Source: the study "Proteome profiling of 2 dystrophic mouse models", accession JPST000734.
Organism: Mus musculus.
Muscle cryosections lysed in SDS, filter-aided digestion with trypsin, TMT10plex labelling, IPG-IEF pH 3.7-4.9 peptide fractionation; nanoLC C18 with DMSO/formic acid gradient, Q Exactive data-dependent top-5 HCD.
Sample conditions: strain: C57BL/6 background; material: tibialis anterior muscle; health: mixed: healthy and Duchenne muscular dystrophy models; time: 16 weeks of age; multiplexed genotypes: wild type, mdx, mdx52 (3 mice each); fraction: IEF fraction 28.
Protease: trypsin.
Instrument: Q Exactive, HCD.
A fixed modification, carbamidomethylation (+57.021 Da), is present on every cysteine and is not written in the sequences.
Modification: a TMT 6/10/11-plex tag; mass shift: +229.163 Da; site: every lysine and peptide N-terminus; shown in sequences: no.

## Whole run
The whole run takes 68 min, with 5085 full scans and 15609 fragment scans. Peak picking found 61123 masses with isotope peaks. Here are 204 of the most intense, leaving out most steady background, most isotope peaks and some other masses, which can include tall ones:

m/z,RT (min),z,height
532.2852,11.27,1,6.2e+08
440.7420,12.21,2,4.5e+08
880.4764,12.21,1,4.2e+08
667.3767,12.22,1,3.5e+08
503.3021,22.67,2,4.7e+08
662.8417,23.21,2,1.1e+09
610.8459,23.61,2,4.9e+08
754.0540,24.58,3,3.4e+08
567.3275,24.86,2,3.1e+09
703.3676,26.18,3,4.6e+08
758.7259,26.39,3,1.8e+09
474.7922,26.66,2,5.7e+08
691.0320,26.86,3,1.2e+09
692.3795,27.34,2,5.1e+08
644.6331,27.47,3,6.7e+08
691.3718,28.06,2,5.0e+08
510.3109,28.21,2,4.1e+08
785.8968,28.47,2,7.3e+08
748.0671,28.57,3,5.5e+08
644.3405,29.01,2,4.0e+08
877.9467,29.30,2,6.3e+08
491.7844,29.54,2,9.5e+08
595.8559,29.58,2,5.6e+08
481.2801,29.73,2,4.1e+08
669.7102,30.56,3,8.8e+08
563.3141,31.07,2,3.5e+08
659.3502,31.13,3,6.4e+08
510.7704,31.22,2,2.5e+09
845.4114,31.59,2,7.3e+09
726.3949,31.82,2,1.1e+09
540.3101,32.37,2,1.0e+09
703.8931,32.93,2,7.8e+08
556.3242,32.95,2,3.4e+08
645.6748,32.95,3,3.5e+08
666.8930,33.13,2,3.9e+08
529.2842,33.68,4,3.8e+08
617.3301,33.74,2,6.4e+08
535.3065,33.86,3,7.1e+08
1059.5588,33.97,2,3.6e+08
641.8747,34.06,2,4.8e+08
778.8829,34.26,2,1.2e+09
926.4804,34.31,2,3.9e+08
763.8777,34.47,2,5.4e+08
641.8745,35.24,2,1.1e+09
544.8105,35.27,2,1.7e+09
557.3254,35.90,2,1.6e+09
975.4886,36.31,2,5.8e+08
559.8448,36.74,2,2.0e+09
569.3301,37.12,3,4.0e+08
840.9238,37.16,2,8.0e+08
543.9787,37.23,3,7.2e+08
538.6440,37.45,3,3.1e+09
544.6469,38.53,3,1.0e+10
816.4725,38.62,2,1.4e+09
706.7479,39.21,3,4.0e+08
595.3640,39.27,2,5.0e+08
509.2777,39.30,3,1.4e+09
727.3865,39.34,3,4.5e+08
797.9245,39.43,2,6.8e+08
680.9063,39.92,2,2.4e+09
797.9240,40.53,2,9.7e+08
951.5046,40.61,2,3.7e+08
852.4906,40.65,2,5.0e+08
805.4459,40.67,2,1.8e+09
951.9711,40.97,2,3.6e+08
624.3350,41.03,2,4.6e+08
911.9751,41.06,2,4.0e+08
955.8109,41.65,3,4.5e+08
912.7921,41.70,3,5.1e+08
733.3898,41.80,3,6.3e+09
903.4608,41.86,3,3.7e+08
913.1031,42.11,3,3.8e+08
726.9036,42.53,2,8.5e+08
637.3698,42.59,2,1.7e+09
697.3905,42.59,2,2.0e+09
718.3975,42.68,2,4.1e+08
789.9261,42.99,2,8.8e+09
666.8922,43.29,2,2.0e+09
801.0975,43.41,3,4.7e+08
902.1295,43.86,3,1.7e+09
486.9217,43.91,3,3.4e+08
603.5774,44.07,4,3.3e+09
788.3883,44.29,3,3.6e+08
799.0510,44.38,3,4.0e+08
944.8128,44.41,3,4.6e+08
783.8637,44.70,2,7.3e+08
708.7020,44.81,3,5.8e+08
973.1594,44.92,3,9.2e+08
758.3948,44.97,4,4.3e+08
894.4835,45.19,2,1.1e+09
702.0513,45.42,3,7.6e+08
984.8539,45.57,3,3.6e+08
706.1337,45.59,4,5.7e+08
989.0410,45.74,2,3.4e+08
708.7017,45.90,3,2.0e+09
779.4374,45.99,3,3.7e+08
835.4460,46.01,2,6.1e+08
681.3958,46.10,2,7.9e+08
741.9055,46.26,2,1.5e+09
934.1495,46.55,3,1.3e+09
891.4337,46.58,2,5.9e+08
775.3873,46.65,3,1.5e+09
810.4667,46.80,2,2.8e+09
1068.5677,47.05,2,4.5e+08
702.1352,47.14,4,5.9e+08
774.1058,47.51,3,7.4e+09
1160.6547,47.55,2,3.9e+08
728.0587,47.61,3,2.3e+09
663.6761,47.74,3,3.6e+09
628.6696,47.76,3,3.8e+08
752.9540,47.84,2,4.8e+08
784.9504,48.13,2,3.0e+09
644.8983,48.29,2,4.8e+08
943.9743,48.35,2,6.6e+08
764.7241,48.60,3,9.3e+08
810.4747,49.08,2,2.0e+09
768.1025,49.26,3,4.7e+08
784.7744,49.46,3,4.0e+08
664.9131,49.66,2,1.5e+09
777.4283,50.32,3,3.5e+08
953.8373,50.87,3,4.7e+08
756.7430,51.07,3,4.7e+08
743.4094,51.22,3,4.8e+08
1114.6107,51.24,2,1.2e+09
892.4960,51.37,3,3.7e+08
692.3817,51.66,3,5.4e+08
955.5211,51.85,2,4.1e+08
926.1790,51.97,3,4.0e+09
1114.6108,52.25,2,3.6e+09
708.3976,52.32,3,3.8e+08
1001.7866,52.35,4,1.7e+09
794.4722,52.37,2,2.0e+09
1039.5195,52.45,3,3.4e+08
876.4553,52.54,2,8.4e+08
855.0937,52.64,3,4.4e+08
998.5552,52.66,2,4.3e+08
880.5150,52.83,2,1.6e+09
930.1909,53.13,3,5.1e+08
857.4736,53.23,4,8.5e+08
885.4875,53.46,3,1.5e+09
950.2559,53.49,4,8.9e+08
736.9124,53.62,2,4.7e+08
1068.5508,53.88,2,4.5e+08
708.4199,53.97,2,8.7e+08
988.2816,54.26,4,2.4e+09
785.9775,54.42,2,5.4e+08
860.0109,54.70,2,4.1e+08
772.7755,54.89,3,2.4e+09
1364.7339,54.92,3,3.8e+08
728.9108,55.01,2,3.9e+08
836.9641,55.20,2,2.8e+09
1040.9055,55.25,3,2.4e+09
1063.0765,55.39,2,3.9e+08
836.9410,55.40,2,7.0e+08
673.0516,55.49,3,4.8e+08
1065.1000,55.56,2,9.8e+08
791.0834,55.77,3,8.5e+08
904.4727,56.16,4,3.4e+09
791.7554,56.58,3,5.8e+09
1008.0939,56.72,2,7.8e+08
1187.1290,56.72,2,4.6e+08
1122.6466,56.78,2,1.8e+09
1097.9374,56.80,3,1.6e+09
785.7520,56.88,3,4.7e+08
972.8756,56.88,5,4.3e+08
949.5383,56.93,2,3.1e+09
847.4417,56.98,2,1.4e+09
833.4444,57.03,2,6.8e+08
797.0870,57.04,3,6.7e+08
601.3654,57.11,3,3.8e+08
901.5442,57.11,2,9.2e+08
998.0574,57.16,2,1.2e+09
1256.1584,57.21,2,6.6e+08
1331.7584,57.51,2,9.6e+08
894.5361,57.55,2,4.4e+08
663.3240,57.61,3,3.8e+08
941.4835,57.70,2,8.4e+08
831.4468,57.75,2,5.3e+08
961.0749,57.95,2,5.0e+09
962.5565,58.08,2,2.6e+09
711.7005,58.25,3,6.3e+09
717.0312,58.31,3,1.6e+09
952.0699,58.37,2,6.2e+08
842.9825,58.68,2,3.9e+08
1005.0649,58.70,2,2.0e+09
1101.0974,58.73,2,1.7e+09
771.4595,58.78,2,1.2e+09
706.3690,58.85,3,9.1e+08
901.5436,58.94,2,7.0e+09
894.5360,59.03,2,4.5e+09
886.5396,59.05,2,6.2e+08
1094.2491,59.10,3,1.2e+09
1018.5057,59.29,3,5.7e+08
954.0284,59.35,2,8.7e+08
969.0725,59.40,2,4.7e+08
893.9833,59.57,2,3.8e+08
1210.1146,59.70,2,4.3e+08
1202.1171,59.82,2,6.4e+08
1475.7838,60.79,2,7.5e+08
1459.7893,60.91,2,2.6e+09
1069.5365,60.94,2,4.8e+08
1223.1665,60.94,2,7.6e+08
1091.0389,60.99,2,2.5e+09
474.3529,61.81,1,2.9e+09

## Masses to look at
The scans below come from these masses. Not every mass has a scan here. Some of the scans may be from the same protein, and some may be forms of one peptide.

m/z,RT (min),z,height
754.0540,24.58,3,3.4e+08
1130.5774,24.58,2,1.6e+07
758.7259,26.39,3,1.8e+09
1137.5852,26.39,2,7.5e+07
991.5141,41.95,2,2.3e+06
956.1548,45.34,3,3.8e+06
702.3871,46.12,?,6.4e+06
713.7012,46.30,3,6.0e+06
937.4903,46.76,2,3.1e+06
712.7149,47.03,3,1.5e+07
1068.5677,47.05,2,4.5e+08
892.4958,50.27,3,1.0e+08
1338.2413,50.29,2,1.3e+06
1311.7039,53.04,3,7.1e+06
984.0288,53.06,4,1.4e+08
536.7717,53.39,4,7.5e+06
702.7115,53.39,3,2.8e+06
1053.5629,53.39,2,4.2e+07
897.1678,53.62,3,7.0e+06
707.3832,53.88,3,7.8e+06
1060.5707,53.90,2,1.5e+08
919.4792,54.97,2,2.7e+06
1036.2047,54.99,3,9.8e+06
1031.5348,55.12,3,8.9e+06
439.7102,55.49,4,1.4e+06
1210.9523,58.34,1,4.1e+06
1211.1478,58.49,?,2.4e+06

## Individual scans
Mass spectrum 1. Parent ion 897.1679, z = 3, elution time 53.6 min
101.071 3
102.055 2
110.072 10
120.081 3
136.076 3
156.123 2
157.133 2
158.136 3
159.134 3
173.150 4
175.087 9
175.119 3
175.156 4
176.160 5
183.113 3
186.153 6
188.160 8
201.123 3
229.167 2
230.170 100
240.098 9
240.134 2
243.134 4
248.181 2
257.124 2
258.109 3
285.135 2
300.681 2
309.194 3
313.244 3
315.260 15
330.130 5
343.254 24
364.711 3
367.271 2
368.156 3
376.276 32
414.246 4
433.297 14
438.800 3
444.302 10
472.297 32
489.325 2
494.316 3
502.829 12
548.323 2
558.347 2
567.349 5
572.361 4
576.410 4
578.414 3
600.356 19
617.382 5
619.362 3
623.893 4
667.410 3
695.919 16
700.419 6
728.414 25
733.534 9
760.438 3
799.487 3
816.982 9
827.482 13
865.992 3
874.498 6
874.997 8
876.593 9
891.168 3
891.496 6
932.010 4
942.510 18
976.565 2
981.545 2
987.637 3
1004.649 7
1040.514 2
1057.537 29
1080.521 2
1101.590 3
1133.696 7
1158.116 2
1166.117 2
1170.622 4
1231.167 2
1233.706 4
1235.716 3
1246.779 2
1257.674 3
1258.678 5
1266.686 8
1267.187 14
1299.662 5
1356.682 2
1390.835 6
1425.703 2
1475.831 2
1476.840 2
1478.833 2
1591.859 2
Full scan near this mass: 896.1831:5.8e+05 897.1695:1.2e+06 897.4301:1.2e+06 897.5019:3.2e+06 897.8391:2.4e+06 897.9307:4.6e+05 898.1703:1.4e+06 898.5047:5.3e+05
Candidate peptides:
* LEQQVDDLEGSLEQE[+14.0157]KK, 0.90
Peak labels: 376.28 = y1, 733.53 = y2, 367.27 = y2++, 876.59 = y3, 438.80 = y3++, 1004.65 = y4, 502.83 = y4++, 1133.70 = y5, 567.35 = y5++, 1246.78 = y6, 623.89 = y6++, 667.41 = y7++, 1390.84 = y8, 695.92 = y8++, 760.44 = y9++, 816.98 = y10++, 874.50 = y11++, 932.01 = y12++, 981.55 = y13++, 343.25 = b1, 472.30 = b2, 600.36 = b3, 728.41 = b4, 827.48 = b5, 942.51 = b6, 1057.54 = b7, 1170.62 = b8, 1299.66 = b9, 1356.68 = b10, 494.32 = y4-NH3++, 558.35 = y5-H2O++, 1040.51 = b7-NH3, 1425.70 = b11-H2O, 315.26 = a1, 444.30 = a2, 572.36 = a3, 700.42 = a4, 799.49 = a5, 891.17 = prec-H2O+++, 891.50 = prec-NH3+++, 183.11 = int(SL-H2O), 201.12 = int(SL), 240.10 = int(EQ-H2O), 243.13 = int(LE), 257.12 = int(QQ), 258.11 = int(EQ), 330.13 = int(VDD), 101.07 = imm(Q), 102.06 = imm(E), 230.17 = cleaved tag, 875.00 = y11++ iso1

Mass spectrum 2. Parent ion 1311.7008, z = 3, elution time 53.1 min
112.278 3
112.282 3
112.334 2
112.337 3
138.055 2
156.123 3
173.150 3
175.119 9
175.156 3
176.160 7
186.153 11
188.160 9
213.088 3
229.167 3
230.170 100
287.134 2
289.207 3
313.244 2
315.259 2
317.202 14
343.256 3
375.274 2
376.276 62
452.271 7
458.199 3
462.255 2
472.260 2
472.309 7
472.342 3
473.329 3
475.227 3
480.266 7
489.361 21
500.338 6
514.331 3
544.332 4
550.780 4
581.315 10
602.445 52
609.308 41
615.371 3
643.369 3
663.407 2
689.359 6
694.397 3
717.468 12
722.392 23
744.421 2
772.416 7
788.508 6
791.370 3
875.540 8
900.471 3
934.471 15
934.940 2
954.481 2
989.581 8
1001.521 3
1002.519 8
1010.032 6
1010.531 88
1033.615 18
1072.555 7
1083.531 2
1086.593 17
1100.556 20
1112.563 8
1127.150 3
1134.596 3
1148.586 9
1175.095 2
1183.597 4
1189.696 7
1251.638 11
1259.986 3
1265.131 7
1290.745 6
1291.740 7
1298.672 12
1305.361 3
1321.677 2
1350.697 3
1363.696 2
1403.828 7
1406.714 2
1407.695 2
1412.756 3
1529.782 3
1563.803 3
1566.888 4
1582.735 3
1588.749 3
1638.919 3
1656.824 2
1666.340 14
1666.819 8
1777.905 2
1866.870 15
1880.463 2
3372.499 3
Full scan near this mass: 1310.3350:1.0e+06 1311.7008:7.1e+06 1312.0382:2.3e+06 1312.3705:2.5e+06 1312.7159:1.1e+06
Candidate peptides: unidentified

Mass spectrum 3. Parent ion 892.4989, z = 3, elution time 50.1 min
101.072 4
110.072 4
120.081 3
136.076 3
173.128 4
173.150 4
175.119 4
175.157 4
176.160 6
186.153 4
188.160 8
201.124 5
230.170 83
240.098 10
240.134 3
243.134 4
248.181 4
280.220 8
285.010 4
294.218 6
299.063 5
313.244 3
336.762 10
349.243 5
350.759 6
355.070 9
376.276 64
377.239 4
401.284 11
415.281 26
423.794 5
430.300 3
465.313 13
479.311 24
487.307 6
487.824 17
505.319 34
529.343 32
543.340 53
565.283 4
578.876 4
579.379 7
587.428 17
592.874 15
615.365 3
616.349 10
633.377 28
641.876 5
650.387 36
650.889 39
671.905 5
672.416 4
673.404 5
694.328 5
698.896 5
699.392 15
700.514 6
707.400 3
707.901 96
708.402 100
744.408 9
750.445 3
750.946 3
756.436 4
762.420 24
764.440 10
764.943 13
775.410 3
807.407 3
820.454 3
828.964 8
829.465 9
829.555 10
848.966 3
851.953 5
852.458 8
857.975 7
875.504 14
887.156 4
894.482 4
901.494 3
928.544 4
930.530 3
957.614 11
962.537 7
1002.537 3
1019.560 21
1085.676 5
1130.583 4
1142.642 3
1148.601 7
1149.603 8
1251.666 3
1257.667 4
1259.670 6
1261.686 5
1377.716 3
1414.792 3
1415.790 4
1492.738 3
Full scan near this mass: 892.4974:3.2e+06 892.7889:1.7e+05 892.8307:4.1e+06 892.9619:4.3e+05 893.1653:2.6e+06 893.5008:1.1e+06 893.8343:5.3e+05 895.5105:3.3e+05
Candidate peptides:
* KLEQQVDDLEGSLEQEK, 0.99
Peak labels: 376.28 = y1, 505.32 = y2, 633.38 = y3, 762.42 = y4, 875.50 = y5, 962.54 = y6, 1019.56 = y7, 1148.60 = y8, 1261.69 = y9, 587.43 = b1, 294.22 = b1++, 700.51 = b2, 350.76 = b2++, 829.56 = b3, 415.28 = b3++, 957.61 = b4, 479.31 = b4++, 1085.68 = b5, 543.34 = b5++, 592.87 = b6++, 650.39 = b7++, 1414.79 = b8, 707.90 = b8++, 764.44 = b9++, 828.96 = b10++, 487.31 = y2-H2O, 615.37 = y3-H2O, 616.35 = y3-NH3, 744.41 = y4-H2O, 1002.54 = y7-NH3, 1130.58 = y8-H2O, 641.88 = b7-NH3++, 698.90 = b8-H2O++, 699.39 = b8-NH3++, 820.45 = b10-NH3++, 848.97 = b11-NH3++, 173.13 = int(SL-CO), 201.12 = int(SL), 243.13 = int(LE), 101.07 = imm(Q), 230.17 = cleaved tag, 650.89 = b7++ iso1, 708.40 = b8++ iso1, 764.94 = b9++ iso1, 829.47 = b10++ iso1, 1149.60 = y8 iso1, 1415.79 = b8 iso1

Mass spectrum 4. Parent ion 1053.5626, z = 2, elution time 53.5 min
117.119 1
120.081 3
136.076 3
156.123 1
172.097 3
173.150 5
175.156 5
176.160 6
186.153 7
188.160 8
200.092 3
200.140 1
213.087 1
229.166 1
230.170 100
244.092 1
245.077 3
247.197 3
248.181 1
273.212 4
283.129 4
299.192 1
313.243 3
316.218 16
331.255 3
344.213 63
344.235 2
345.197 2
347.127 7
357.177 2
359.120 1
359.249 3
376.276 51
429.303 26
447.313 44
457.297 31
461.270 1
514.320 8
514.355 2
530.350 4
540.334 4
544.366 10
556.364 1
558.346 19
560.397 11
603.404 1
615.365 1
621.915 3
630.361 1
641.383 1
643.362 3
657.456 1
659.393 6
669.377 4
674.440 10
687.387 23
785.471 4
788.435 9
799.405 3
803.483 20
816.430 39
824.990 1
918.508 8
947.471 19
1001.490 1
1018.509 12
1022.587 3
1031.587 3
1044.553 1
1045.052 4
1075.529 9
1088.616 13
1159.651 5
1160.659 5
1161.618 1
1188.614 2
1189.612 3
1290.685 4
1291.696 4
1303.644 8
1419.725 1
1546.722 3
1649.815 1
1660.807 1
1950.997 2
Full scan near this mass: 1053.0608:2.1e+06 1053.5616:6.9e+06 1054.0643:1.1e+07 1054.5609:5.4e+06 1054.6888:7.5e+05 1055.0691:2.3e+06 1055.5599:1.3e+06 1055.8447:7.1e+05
Candidate peptides:
* NLTEEMAGLDENIAK, 0.99
Peak labels: 376.28 = y1, 447.31 = y2, 560.40 = y3, 674.44 = y4, 803.48 = y5, 918.51 = y6, 1031.59 = y7, 1088.62 = y8, 1159.65 = y9, 1290.69 = y10, 1419.73 = y11, 1649.82 = y13, 344.21 = b1, 457.30 = b2, 558.35 = b3, 687.39 = b4, 816.43 = b5, 947.47 = b6, 1018.51 = b7, 1075.53 = b8, 1188.61 = b9, 1303.64 = b10, 1546.72 = b12, 359.25 = y1-NH3, 785.47 = y5-H2O, 540.33 = b3-H2O, 669.38 = b4-H2O, 799.41 = b5-NH3, 1001.49 = b7-NH3, 316.22 = a1, 429.30 = a2, 530.35 = a3, 659.39 = a4, 788.44 = a5, 1044.55 = prec-H2O++, 1045.05 = prec-NH3++, 244.09 = int(EN), 245.08 = int(DE), 357.18 = int(ENI), 359.12 = int(DEN), 230.17 = cleaved tag, 1160.66 = y9 iso1, 1291.70 = y10 iso1

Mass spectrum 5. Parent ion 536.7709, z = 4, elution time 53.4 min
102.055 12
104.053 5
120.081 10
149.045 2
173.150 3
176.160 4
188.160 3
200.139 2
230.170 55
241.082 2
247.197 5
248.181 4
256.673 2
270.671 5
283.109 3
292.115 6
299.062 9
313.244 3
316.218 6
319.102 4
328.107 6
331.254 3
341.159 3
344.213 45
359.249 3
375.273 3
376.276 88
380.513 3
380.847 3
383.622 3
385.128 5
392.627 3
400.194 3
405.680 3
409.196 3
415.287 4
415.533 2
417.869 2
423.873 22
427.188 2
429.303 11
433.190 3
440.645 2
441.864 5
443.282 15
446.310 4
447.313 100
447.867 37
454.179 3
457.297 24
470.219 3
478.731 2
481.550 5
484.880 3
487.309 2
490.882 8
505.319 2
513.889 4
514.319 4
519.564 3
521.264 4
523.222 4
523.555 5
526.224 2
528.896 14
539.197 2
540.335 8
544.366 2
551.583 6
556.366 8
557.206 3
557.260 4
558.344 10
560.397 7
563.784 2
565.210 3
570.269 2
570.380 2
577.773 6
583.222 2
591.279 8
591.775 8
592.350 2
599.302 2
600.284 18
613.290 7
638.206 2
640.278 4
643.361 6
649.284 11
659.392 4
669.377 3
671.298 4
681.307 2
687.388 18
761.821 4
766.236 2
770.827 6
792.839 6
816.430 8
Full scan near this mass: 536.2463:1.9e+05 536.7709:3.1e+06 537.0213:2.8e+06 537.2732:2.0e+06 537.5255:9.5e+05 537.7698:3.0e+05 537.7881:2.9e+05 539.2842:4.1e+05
Compared with scan 4, the neutral mass is about 37.94 Da heavier. Shared peaks include scan 4's b1, b2, b3, b4, b5, y1, y2 and y3.
Candidate peptides:
* NLTEEMAGLDENIAK with a calcium ion in place of two protons (+37.947 Da) (unlocalised), 0.90
Peak labels: 376.28 = y1, 447.31 = y2, 560.40 = y3, 478.73 = y6++, 563.78 = y8++, 599.30 = y9++, 344.21 = b1, 457.30 = b2, 558.34 = b3, 687.39 = b4, 816.43 = b5, 359.25 = y1-NH3, 470.22 = y6-NH3++, 540.34 = b3-H2O, 669.38 = b4-H2O, 316.22 = a1, 429.30 = a2, 659.39 = a4, 102.06 = imm(E), 104.05 = imm(M), 230.17 = cleaved tag

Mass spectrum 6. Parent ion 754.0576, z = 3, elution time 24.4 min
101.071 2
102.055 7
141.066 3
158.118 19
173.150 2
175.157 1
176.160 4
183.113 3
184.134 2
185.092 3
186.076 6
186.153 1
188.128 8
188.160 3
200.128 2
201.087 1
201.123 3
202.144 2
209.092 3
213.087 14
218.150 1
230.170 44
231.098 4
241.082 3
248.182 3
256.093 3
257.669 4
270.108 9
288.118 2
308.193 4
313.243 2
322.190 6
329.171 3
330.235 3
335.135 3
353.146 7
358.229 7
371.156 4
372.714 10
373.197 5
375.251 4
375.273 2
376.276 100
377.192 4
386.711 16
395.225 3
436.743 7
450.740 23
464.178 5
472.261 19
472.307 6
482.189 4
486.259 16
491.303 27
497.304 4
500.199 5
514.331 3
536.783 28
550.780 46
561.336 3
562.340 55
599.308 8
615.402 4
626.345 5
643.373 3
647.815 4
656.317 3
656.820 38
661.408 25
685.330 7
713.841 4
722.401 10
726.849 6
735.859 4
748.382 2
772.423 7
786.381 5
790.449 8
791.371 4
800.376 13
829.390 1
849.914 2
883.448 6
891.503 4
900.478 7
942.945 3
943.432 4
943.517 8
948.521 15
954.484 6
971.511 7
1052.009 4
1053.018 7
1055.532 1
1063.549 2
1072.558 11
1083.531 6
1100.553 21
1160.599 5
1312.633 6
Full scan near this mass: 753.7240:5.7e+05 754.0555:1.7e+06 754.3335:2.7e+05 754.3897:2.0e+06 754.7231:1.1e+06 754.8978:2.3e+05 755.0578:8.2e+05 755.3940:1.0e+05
Candidate peptides:
* QREEQAEPDGTEVADK, 0.99
Peak labels: 376.28 = y1, 491.30 = y2, 562.34 = y3, 661.41 = y4, 790.45 = y5, 891.50 = y6, 948.52 = y7, 1063.55 = y8, 1160.60 = y9, 358.23 = b1, 514.33 = b2, 257.67 = b2++, 643.37 = b3, 322.19 = b3++, 386.71 = b4++, 900.48 = b5, 450.74 = b5++, 971.51 = b6, 486.26 = b6++, 1100.55 = b7, 550.78 = b7++, 599.31 = b8++, 1312.63 = b9, 656.82 = b9++, 685.33 = b10++, 735.86 = b11++, 800.38 = b12++, 849.91 = b13++, 942.95 = b15++, 497.30 = b2-NH3, 626.35 = b3-NH3, 883.45 = b5-NH3, 954.48 = b6-NH3, 1083.53 = b7-NH3, 647.82 = b9-H2O++, 726.85 = b11-H2O++, 791.37 = b12-H2O++, 330.24 = a1, 943.52 = a6, 1072.56 = a7, 748.38 = prec-NH3+++, 185.09 = int(PD-CO), 201.09 = int(AE), 213.09 = int(PD), 231.10 = int(TE), 270.11 = int(PDG), 288.12 = int(GTE), 371.16 = int(PDGT), 500.20 = int(PDGTE), 101.07 = imm(Q), 102.06 = imm(E), 230.17 = cleaved tag

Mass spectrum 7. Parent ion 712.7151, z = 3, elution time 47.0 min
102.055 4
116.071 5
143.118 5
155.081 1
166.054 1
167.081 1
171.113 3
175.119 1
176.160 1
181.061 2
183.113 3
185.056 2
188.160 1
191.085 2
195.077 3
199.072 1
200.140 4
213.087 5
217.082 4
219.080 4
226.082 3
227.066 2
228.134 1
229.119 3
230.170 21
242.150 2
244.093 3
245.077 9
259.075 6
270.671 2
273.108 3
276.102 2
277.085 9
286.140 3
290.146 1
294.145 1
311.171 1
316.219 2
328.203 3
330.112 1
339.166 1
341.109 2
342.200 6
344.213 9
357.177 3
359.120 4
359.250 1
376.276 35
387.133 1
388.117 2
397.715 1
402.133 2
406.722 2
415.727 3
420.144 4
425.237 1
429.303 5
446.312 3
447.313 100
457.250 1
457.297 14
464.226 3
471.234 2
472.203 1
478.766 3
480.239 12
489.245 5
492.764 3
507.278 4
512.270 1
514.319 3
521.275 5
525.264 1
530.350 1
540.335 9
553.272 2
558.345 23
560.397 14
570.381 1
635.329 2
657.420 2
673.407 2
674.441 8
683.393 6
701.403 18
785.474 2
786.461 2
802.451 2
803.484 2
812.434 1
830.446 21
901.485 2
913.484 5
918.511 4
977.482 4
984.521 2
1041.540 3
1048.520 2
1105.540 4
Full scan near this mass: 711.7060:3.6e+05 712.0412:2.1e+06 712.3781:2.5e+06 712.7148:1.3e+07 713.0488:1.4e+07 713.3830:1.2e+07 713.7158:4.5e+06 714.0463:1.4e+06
Compared with scan 4, the neutral mass is about 30.01 Da heavier. Shared peaks include scan 4's b2, b3, y1, y2, y3, y4, y5 and y6. Moved by the same mass: scan 4's b6 to 977.48, b7 to 1048.52, b8 to 1105.54.
Candidate peptides:
* NLTE[+14.0157]EM[+15.9949]AGLDENIAK, 0.90
Peak labels: 376.28 = y1, 447.31 = y2, 560.40 = y3, 674.44 = y4, 803.48 = y5, 918.51 = y6, 344.21 = b1, 457.30 = b2, 558.35 = b3, 701.40 = b4, 830.45 = b5, 977.48 = b6, 1048.52 = b7, 1105.54 = b8, 359.25 = y1-NH3, 657.42 = y4-NH3, 785.47 = y5-H2O, 786.46 = y5-NH3, 901.49 = y6-NH3, 540.34 = b3-H2O, 683.39 = b4-H2O, 812.43 = b5-H2O, 913.48 = b6-CH4SO, 984.52 = b7-CH4SO, 1041.54 = b8-CH4SO, 316.22 = a1, 429.30 = a2, 530.35 = a3, 673.41 = a4, 802.45 = a5, 143.12 = int(GL-CO), 171.11 = int(GL), 191.09 = int(M[+15.9949]A-CO), 200.14 = int(NI-CO), 217.08 = int(DE-CO), 219.08 = int(M[+15.9949]A), 226.08 = int(EN-H2O), 227.07 = int(DE-H2O), 228.13 = int(NI), 229.12 = int(LD), 242.15 = int(AGL), 244.09 = int(EN), 245.08 = int(DE), 259.08 = int(EM[+15.9949]-H2O), 273.11 = int(E[+14.0157]E), 276.10 = int(M[+15.9949]AG), 277.09 = int(EM[+15.9949]), 286.14 = int(GLD), 339.17 = int(ENI-H2O), 341.11 = int(DEN-H2O), 357.18 = int(ENI), 359.12 = int(DEN), 402.13 = int(E[+14.0157]EM[+15.9949]-H2O), 420.14 = int(E[+14.0157]EM[+15.9949]), 472.20 = int(LDEN), 102.06 = imm(E), 230.17 = cleaved tag

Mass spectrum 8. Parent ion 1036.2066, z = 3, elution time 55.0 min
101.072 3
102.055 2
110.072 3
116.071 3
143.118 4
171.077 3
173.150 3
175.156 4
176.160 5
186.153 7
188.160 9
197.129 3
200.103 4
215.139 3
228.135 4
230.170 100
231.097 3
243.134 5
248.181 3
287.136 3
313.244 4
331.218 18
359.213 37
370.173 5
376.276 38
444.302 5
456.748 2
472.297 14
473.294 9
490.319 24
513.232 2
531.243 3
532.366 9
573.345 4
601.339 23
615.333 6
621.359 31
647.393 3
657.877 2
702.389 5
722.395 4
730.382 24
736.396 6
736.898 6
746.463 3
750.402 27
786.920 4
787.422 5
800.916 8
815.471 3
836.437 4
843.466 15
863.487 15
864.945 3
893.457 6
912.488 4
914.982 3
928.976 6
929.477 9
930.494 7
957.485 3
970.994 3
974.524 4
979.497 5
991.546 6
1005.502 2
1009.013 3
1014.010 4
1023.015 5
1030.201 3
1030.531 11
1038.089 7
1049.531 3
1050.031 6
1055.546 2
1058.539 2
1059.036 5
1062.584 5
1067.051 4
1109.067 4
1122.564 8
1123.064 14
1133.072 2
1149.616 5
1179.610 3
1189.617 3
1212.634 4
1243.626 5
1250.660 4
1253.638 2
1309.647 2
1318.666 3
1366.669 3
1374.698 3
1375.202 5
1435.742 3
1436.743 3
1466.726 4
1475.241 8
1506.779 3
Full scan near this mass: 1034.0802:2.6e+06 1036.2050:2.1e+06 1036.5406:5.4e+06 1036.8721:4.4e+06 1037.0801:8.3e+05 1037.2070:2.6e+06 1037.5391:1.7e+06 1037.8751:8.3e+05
Candidate peptides:
* ELEEISE[+14.0157]RLEEAGGATSAQIEMNK, 0.90
Peak labels: 376.28 = y1, 490.32 = y2, 621.36 = y3, 750.40 = y4, 863.49 = y5, 991.55 = y6, 1062.58 = y7, 1149.62 = y8, 1250.66 = y9, 1435.74 = y12, 1506.78 = y13, 1253.64 = y21++, 1374.70 = y23++, 359.21 = b1, 472.30 = b2, 601.34 = b3, 730.38 = b4, 843.47 = b5, 930.49 = b6, 615.33 = b8++, 736.40 = b10++, 800.92 = b11++, 836.44 = b12++, 864.95 = b13++, 893.46 = b14++, 928.98 = b15++, 979.50 = b16++, 1023.02 = b17++, 1058.54 = b18++, 1122.56 = b19++, 1243.63 = b21++, 473.29 = y2-NH3, 974.52 = y6-NH3, 1009.01 = y17-NH3++, 1309.65 = y22-NH3++, 912.49 = b6-H2O, 1055.55 = b7-H2O, 1212.63 = b8-NH3, 970.99 = b16-NH3++, 1014.01 = b17-H2O++, 1049.53 = b18-H2O++, 331.22 = a1, 444.30 = a2, 573.35 = a3, 702.39 = a4, 815.47 = a5, 1030.20 = prec-H2O+++, 1030.53 = prec-NH3+++, 200.10 = int(AQ), 215.14 = int(LE-CO), 231.10 = int(SE[+14.0157]), 243.13 = int(LE), 287.14 = int(SAQ), 101.07 = imm(Q), 102.06 = imm(E), 230.17 = cleaved tag, 736.90 = b10++ iso1, 929.48 = b15++ iso1, 1050.03 = b18-H2O++ iso1, 1059.04 = b18++ iso1, 1123.06 = b19++ iso1, 1375.20 = y23++ iso1, 1436.74 = y12 iso1

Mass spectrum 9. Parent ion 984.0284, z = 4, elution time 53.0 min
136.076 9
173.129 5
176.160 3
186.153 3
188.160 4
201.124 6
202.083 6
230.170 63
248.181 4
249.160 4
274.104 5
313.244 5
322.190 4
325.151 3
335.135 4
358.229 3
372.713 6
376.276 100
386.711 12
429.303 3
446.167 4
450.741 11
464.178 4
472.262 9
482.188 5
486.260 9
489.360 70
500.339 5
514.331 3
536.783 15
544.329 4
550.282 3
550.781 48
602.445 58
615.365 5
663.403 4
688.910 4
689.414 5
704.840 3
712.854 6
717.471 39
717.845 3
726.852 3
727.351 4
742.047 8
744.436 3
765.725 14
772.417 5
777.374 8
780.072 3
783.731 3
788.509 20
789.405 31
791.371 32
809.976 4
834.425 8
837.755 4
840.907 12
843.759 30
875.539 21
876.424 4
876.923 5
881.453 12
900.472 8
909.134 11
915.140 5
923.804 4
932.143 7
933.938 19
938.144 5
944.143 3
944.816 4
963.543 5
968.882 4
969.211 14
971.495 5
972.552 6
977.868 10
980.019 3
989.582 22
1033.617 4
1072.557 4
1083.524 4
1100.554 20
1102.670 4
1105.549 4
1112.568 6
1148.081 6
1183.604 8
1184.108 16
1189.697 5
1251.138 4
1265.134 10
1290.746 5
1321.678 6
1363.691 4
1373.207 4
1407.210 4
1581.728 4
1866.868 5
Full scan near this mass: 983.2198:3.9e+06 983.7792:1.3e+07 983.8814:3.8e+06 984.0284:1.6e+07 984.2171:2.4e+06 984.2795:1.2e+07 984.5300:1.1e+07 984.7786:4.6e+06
Candidate peptides: no reliable match

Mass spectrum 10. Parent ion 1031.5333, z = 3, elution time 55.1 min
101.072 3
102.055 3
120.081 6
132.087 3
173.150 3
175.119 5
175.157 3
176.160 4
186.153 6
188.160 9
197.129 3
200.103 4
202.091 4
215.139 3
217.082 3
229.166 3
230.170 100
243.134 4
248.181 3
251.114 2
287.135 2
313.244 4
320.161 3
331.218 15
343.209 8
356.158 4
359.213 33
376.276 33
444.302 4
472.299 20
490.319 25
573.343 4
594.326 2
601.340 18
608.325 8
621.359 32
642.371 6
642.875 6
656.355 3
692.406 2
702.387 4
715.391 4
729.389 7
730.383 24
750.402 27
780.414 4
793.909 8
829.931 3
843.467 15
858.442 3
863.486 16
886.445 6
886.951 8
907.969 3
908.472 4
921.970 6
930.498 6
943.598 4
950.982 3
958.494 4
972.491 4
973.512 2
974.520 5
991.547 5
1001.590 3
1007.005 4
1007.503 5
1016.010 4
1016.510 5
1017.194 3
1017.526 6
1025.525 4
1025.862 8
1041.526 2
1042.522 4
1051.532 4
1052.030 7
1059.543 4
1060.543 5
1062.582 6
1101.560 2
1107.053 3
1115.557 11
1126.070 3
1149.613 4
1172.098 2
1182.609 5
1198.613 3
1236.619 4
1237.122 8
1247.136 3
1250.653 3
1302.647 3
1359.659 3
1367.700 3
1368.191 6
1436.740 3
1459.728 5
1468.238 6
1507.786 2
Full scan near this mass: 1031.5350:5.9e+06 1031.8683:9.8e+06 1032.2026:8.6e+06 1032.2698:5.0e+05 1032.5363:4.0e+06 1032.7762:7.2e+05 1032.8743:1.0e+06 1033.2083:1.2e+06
Relative to scan 8, the neutral mass is about 14.02 Da lighter. Recurring here: that scan's y2, y3, y4, y5, y6, y7, y8 and y9. Moved by the same mass, divided by the ion's charge: scan 8's b8++ to 608.33, b10++ to 729.39, b11++ to 793.91, b14++ to 886.45, b15++ to 921.97.
Candidate peptides:
* ELEEISERLEEAGGATSAQIEMNK, 0.99
Peak labels: 376.28 = y1, 490.32 = y2, 621.36 = y3, 750.40 = y4, 863.49 = y5, 991.55 = y6, 1062.58 = y7, 1149.61 = y8, 1250.65 = y9, 1017.53 = y17++, 1367.70 = y23++, 359.21 = b1, 472.30 = b2, 601.34 = b3, 730.38 = b4, 843.47 = b5, 930.50 = b6, 1059.54 = b7, 608.33 = b8++, 729.39 = b10++, 793.91 = b11++, 886.45 = b14++, 921.97 = b15++, 972.49 = b16++, 1016.01 = b17++, 1051.53 = b18++, 1115.56 = b19++, 1172.10 = b20++, 1236.62 = b21++, 974.52 = y6-NH3, 1302.65 = y22-NH3++, 1041.53 = b7-H2O, 1198.61 = b8-NH3, 656.36 = b9-NH3++, 1007.01 = b17-H2O++, 1007.50 = b17-NH3++, 1042.52 = b18-H2O++, 331.22 = a1, 444.30 = a2, 573.34 = a3, 702.39 = a4, 1025.53 = prec-H2O+++, 1025.86 = prec-NH3+++, 200.10 = int(AQ), 215.14 = int(LE-CO), 217.08 = int(SE), 243.13 = int(LE), 287.14 = int(SAQ), 101.07 = imm(Q), 102.06 = imm(E), 230.17 = cleaved tag, 886.95 = b14++ iso1, 1016.51 = b17++ iso1, 1052.03 = b18++ iso1, 1060.54 = b7 iso1, 1237.12 = b21++ iso1, 1368.19 = y23++ iso1

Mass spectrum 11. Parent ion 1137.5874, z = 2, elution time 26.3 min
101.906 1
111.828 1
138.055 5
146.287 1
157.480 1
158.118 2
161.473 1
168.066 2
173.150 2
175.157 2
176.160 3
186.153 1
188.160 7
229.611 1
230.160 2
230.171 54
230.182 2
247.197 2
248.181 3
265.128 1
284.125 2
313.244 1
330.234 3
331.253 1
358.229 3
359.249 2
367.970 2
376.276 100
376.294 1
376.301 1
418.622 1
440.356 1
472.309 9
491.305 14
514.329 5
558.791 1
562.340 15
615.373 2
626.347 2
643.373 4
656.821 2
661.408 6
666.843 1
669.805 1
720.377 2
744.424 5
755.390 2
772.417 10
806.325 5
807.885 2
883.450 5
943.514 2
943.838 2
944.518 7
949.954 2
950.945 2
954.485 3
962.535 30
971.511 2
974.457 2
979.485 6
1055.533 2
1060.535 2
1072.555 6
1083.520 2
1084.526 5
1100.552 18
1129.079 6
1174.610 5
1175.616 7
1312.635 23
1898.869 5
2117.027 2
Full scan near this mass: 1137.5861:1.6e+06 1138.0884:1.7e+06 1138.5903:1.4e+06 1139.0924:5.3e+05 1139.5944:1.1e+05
Relative to scan 6, the neutral mass is about 14.01 Da heavier. Recurring here: that scan's b6, b7, b9, b9++, y1, y2, y3 and y4. Moved by the same mass, divided by the ion's charge: that scan's b15++ to 949.95, y7 to 962.54, y9 to 1174.61.
Candidate peptides:
* QREEQAEPDGTE[+14.0157]VADK, 0.85
Peak labels: 376.28 = y1, 491.31 = y2, 562.34 = y3, 661.41 = y4, 962.54 = y7, 1174.61 = y9, 358.23 = b1, 514.33 = b2, 643.37 = b3, 772.42 = b4, 971.51 = b6, 1100.55 = b7, 1312.64 = b9, 656.82 = b9++, 949.95 = b15++, 359.25 = y1-NH3, 944.52 = y7-H2O, 1060.54 = y8-NH3, 807.89 = y13-NH3++, 626.35 = b3-NH3, 755.39 = b4-NH3, 883.45 = b5-NH3, 954.49 = b6-NH3, 1083.52 = b7-NH3, 330.23 = a1, 615.37 = a3, 744.42 = a4, 943.51 = a6, 1072.56 = a7, 1129.08 = prec-NH3++, 230.17 = cleaved tag, 1175.62 = y9 iso1

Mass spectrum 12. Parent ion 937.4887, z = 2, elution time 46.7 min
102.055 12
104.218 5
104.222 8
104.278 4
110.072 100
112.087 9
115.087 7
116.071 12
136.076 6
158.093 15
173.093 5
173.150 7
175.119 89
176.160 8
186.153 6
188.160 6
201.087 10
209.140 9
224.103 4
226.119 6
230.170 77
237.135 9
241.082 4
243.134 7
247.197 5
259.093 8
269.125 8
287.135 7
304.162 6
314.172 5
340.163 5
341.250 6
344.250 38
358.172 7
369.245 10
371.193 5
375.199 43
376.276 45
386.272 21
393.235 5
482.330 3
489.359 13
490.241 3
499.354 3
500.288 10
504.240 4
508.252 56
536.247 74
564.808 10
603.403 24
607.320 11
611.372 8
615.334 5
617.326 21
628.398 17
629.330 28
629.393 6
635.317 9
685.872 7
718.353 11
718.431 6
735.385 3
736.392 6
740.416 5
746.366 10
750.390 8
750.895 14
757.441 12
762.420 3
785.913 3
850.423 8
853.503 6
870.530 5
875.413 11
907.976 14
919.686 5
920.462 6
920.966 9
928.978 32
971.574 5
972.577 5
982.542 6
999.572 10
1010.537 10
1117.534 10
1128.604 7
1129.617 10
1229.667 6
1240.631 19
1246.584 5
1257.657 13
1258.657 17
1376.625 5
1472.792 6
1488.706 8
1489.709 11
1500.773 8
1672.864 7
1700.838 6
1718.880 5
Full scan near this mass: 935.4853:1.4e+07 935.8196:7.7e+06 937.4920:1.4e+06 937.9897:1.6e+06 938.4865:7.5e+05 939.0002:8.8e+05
Candidate peptides:
* RIEELEEEIEAER, 0.50
* RIEELEEELEAER, 0.50
Leucine and isoleucine cannot be told apart here.
Peak labels (first sequence): 175.12 = y1, 304.16 = y2, 375.20 = y3, 504.24 = y4, 617.33 = y5, 746.37 = y6, 875.41 = y7, 1117.53 = y9, 1246.58 = y10, 1488.71 = y12, 386.27 = b1, 499.35 = b2, 628.40 = b3, 757.44 = b4, 870.53 = b5, 999.57 = b6, 500.29 = b6++, 1128.60 = b7, 564.81 = b7++, 1257.66 = b8, 629.33 = b8++, 685.87 = b9++, 750.39 = b10++, 785.91 = b11++, 158.09 = y1-NH3, 287.14 = y2-NH3, 358.17 = y3-NH3, 482.33 = b2-NH3, 611.37 = b3-NH3, 740.42 = b4-NH3, 853.50 = b5-NH3, 982.54 = b6-NH3, 1240.63 = b8-NH3, 971.57 = a6, 928.98 = prec-NH3++, 314.17 = int(IEA), 102.06 = imm(E), 112.09 = imm(R-NH3), 230.17 = cleaved tag, 750.90 = b10++ iso1, 972.58 = a6 iso1, 1258.66 = b8 iso1, 1489.71 = y12 iso1

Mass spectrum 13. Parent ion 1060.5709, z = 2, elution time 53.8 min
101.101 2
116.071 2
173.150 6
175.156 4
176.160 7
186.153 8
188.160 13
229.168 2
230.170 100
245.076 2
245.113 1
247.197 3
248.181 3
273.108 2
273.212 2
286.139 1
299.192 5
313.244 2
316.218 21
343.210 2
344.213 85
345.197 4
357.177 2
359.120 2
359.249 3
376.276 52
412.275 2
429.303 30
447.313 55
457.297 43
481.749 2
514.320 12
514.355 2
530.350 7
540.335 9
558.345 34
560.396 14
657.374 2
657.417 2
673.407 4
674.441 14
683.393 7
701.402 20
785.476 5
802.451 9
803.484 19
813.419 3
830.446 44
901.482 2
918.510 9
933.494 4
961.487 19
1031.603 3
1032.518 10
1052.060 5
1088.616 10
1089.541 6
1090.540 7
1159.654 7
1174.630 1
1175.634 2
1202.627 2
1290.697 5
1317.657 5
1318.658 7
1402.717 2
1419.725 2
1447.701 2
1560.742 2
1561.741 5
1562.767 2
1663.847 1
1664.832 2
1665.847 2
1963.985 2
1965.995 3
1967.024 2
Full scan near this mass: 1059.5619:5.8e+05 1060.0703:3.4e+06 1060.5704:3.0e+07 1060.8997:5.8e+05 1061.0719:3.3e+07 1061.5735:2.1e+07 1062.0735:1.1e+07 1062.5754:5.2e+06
Relative to scan 4, the neutral mass is about 14.02 Da heavier. Recurring here: that scan's y4, y5, y6, y7, y8, y9, y10 and y11. Moved by the same mass: scan 4's b4 to 701.40, b5 to 830.45, b6 to 961.49, b7 to 1032.52, b8 to 1089.54.
Candidate peptides:
* NLTE[+14.0157]EMAGLDENIAK, 0.90
Peak labels: 376.28 = y1, 447.31 = y2, 560.40 = y3, 674.44 = y4, 803.48 = y5, 918.51 = y6, 1031.60 = y7, 1088.62 = y8, 1159.65 = y9, 1290.70 = y10, 1419.73 = y11, 1663.85 = y13, 344.21 = b1, 457.30 = b2, 558.35 = b3, 701.40 = b4, 830.45 = b5, 961.49 = b6, 1032.52 = b7, 1089.54 = b8, 1202.63 = b9, 1317.66 = b10, 1560.74 = b12, 359.25 = y1-NH3, 657.42 = y4-NH3, 785.48 = y5-H2O, 901.48 = y6-NH3, 1402.72 = y11-NH3, 540.34 = b3-H2O, 683.39 = b4-H2O, 813.42 = b5-NH3, 316.22 = a1, 429.30 = a2, 530.35 = a3, 673.41 = a4, 802.45 = a5, 933.49 = a6, 1174.63 = a9, 1052.06 = prec-NH3++, 245.08 = int(DE), 245.11 = int(TE[+14.0157]), 273.11 = int(E[+14.0157]E), 286.14 = int(GLD), 357.18 = int(ENI), 359.12 = int(DEN), 230.17 = cleaved tag, 1090.54 = b8 iso1, 1175.63 = a9 iso1, 1318.66 = b10 iso1

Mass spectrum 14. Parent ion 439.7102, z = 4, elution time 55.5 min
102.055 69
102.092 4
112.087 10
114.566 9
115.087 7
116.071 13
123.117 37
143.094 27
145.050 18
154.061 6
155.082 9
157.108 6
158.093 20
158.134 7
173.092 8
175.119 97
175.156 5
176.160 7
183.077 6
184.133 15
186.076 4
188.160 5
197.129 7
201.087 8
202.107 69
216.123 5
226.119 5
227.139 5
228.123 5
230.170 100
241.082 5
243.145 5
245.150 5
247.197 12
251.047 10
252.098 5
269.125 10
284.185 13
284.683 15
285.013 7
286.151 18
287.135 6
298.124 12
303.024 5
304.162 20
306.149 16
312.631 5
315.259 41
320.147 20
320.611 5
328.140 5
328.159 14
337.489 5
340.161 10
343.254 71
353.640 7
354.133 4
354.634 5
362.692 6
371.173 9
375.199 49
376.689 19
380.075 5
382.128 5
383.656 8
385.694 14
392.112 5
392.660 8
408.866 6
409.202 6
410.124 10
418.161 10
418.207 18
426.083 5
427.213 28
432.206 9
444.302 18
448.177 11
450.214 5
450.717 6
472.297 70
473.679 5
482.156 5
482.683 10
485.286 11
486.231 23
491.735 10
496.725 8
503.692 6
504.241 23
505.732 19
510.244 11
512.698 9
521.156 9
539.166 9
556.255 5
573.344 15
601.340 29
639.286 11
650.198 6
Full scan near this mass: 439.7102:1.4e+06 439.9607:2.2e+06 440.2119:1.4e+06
Candidate peptides:
* IEELEEEIEAER with a calcium ion in place of two protons (+37.947 Da) (unlocalised), 0.45
* IEELEEELEAER, carrying a calcium ion in place of two protons (+37.947 Da) at an undetermined site, 0.45
Leucine and isoleucine cannot be told apart here.
Peak labels (first sequence): 175.12 = y1, 304.16 = y2, 375.20 = y3, 504.24 = y4, 392.66 = y6++, 343.25 = b1, 472.30 = b2, 601.34 = b3, 157.11 = y1-H2O, 158.09 = y1-NH3, 286.15 = y2-H2O, 287.14 = y2-NH3, 486.23 = y4-H2O, 383.66 = y6-H2O++, 448.18 = y7-H2O++, 512.70 = y8-H2O++, 315.26 = a1, 444.30 = a2, 573.34 = a3, 392.11 = int(EE[+37.9469]I-H2O), 410.12 = int(EE[+37.9469]I), 426.08 = int(EEE[+37.9469]), 539.17 = int(LEEE[+37.9469]), 102.06 = imm(E), 112.09 = imm(R-NH3), 230.17 = cleaved tag

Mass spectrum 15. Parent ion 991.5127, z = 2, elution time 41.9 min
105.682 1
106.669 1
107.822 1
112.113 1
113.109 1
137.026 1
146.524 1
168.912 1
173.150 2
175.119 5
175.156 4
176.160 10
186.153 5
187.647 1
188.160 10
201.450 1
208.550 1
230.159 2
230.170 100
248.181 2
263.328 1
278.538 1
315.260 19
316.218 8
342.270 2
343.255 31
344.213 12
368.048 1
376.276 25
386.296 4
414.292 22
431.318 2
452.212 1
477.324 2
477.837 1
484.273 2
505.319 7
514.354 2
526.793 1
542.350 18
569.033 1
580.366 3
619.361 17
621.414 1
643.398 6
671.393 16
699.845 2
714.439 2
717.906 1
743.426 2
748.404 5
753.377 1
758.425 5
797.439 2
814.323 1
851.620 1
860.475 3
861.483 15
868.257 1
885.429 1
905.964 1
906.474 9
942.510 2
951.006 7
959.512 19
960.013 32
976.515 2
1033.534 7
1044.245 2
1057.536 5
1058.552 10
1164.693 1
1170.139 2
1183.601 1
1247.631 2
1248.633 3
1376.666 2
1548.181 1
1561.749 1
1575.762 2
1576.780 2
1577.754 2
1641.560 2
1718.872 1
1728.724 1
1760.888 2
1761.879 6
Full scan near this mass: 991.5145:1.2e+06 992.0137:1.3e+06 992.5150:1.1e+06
Candidate peptides: unidentified

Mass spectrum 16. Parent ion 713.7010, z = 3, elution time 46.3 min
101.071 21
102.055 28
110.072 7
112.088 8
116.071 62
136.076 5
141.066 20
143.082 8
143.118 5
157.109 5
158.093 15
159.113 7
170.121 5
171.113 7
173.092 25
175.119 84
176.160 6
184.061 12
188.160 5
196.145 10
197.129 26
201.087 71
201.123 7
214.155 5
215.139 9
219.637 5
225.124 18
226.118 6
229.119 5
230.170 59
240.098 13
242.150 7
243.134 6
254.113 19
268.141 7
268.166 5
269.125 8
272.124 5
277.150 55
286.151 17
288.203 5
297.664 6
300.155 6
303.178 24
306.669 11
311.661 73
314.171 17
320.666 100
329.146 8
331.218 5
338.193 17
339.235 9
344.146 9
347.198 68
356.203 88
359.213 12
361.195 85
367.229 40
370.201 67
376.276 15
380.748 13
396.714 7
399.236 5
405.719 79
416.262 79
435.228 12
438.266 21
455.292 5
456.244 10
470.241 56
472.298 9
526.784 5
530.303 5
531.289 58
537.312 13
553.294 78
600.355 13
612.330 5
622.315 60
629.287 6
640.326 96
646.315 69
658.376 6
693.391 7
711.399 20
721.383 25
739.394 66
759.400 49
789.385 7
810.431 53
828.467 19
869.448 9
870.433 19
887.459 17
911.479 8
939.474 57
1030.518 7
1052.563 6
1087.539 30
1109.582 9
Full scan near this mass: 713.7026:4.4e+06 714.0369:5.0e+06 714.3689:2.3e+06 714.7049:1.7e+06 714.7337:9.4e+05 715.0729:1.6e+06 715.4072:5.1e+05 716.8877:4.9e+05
Candidate peptides:
* HADTVAELGEQIDN[+0.9840]LQR, 0.99
Peak labels: 175.12 = y1, 303.18 = y2, 416.26 = y3, 531.29 = y4, 646.32 = y5, 759.40 = y6, 887.46 = y7, 367.23 = b1, 438.27 = b2, 219.64 = b2++, 553.29 = b3, 277.15 = b3++, 157.11 = y1-H2O, 158.09 = y1-NH3, 286.15 = y2-NH3, 399.24 = y3-NH3, 629.29 = y5-NH3, 869.45 = y7-H2O, 870.43 = y7-NH3, 435.23 = y7-H2O++, 339.24 = a1, 300.16 = int(VAE), 314.17 = int(AEL), 344.15 = int(IDN[+0.9840]), 101.07 = imm(Q), 102.06 = imm(E), 110.07 = imm(H), 112.09 = imm(R-NH3), 230.17 = cleaved tag

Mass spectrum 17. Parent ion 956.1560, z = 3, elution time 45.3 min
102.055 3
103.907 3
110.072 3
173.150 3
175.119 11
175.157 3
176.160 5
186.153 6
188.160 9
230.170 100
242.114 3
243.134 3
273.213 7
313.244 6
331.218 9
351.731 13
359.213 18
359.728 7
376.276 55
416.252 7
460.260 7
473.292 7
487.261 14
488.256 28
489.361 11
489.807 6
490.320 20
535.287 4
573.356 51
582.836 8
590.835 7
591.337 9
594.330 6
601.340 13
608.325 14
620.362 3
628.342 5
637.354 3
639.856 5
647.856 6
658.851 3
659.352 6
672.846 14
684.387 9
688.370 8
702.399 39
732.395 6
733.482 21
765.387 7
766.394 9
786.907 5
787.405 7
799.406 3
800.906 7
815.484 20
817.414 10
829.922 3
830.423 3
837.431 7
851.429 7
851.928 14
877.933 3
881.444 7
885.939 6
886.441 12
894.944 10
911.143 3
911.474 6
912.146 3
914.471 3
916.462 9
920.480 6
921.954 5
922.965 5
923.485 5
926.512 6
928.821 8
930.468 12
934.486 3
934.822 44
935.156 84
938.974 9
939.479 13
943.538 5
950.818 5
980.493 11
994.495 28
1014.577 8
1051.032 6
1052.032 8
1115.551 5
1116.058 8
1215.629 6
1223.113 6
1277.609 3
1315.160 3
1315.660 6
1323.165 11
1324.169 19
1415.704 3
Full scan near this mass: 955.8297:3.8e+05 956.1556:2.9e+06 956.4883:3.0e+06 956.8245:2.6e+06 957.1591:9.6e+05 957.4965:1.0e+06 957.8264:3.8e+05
Compared with scan 10, this peptide measures about 226.13 Da lighter. Recurring here: that scan's b1, y1 and y2. Shifted by that mass: scan 10's y5 to 637.35 (y3 here).
Candidate peptides:
* EEISERLEEAGGATSAQIEM[+15.9949]NK, 0.99
Peak labels: 376.28 = y1, 490.32 = y2, 637.35 = y3, 766.39 = y4, 359.21 = b1, 488.26 = b2, 601.34 = b3, 688.37 = b4, 817.41 = b5, 487.26 = b6++, 608.33 = b8++, 672.85 = b9++, 765.39 = b12++, 800.91 = b13++, 851.43 = b14++, 894.94 = b15++, 930.47 = b16++, 994.50 = b17++, 1051.03 = b18++, 1115.55 = b19++, 473.29 = y2-NH3, 573.36 = y3-CH4SO, 702.40 = y4-CH4SO, 815.48 = y5-CH4SO, 943.54 = y6-CH4SO, 1014.58 = y7-CH4SO, 799.41 = b5-H2O, 535.29 = b7-NH3++, 885.94 = b15-H2O++, 921.95 = b16-NH3++, 331.22 = a1, 460.26 = a2, 934.82 = prec-CH4SO+++, 102.06 = imm(E), 230.17 = cleaved tag, 851.93 = b14++ iso1, 886.44 = b15-H2O++ iso1, 935.16 = prec-CH4SO+++ iso1, 1116.06 = b19++ iso1

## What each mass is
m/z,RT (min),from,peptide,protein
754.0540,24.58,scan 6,QREEQAEPDGTEVADK,Myh4 (or a close relative)
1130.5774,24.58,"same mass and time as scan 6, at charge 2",QREEQAEPDGTEVADK,Myh4 (or a close relative)
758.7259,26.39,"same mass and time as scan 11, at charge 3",QREEQAEPDGTE[+14.0157]VADK,Myh4 (or a close relative)
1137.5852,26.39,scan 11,QREEQAEPDGTE[+14.0157]VADK,Myh4 (or a close relative)
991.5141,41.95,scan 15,not assigned,-
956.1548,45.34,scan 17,EEISERLEEAGGATSAQIEM[+15.9949]NK,Myh4 (or a close relative)
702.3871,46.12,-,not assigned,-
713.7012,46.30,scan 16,HADTVAELGEQIDN[+0.9840]LQR,a variant or close relative of Myh4
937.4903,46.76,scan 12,RIEELEEEIEAER (I or L uncertain),Myh4 (or a close relative)
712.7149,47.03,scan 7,NLTE[+14.0157]EM[+15.9949]AGLDENIAK,Myh4 (or a close relative)
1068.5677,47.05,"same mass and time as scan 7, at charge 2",NLTE[+14.0157]EM[+15.9949]AGLDENIAK,Myh4 (or a close relative)
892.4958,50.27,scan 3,KLEQQVDDLEGSLEQEK,Myh4 (or a close relative)
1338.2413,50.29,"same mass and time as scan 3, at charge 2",KLEQQVDDLEGSLEQEK,Myh4 (or a close relative)
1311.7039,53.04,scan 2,not assigned,-
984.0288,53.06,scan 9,not assigned,-
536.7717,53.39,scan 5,"NLTEEMAGLDENIAK plus a calcium ion in place of two protons (+37.947 Da), site not determined",Myh4 (or a close relative)
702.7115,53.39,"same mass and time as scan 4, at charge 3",NLTEEMAGLDENIAK,Myh4 (or a close relative)
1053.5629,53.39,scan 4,NLTEEMAGLDENIAK,Myh4 (or a close relative)
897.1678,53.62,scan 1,LEQQVDDLEGSLEQE[+14.0157]KK,Myh4 (or a close relative)
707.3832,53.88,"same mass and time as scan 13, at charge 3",NLTE[+14.0157]EMAGLDENIAK,Myh4 (or a close relative)
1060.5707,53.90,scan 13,NLTE[+14.0157]EMAGLDENIAK,Myh4 (or a close relative)
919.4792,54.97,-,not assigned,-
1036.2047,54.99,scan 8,ELEEISE[+14.0157]RLEEAGGATSAQIEMNK,Myh4 (or a close relative)
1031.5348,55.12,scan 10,ELEEISERLEEAGGATSAQIEMNK,Myh4 (or a close relative)
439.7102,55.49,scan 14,IEELEEEIEAER with a calcium ion in place of two protons (+37.947 Da); the site is not settled (I or L uncertain),Myh4 (or a close relative)
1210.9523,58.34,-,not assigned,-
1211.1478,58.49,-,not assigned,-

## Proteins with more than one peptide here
- Scans 1, 3, 4, 5, 6, 7, 8, 10, 11, 12, 13, 14, 16 and 17: 9 peptides of Myosin-4 (Myh4, Q5SX39) or of its close relatives.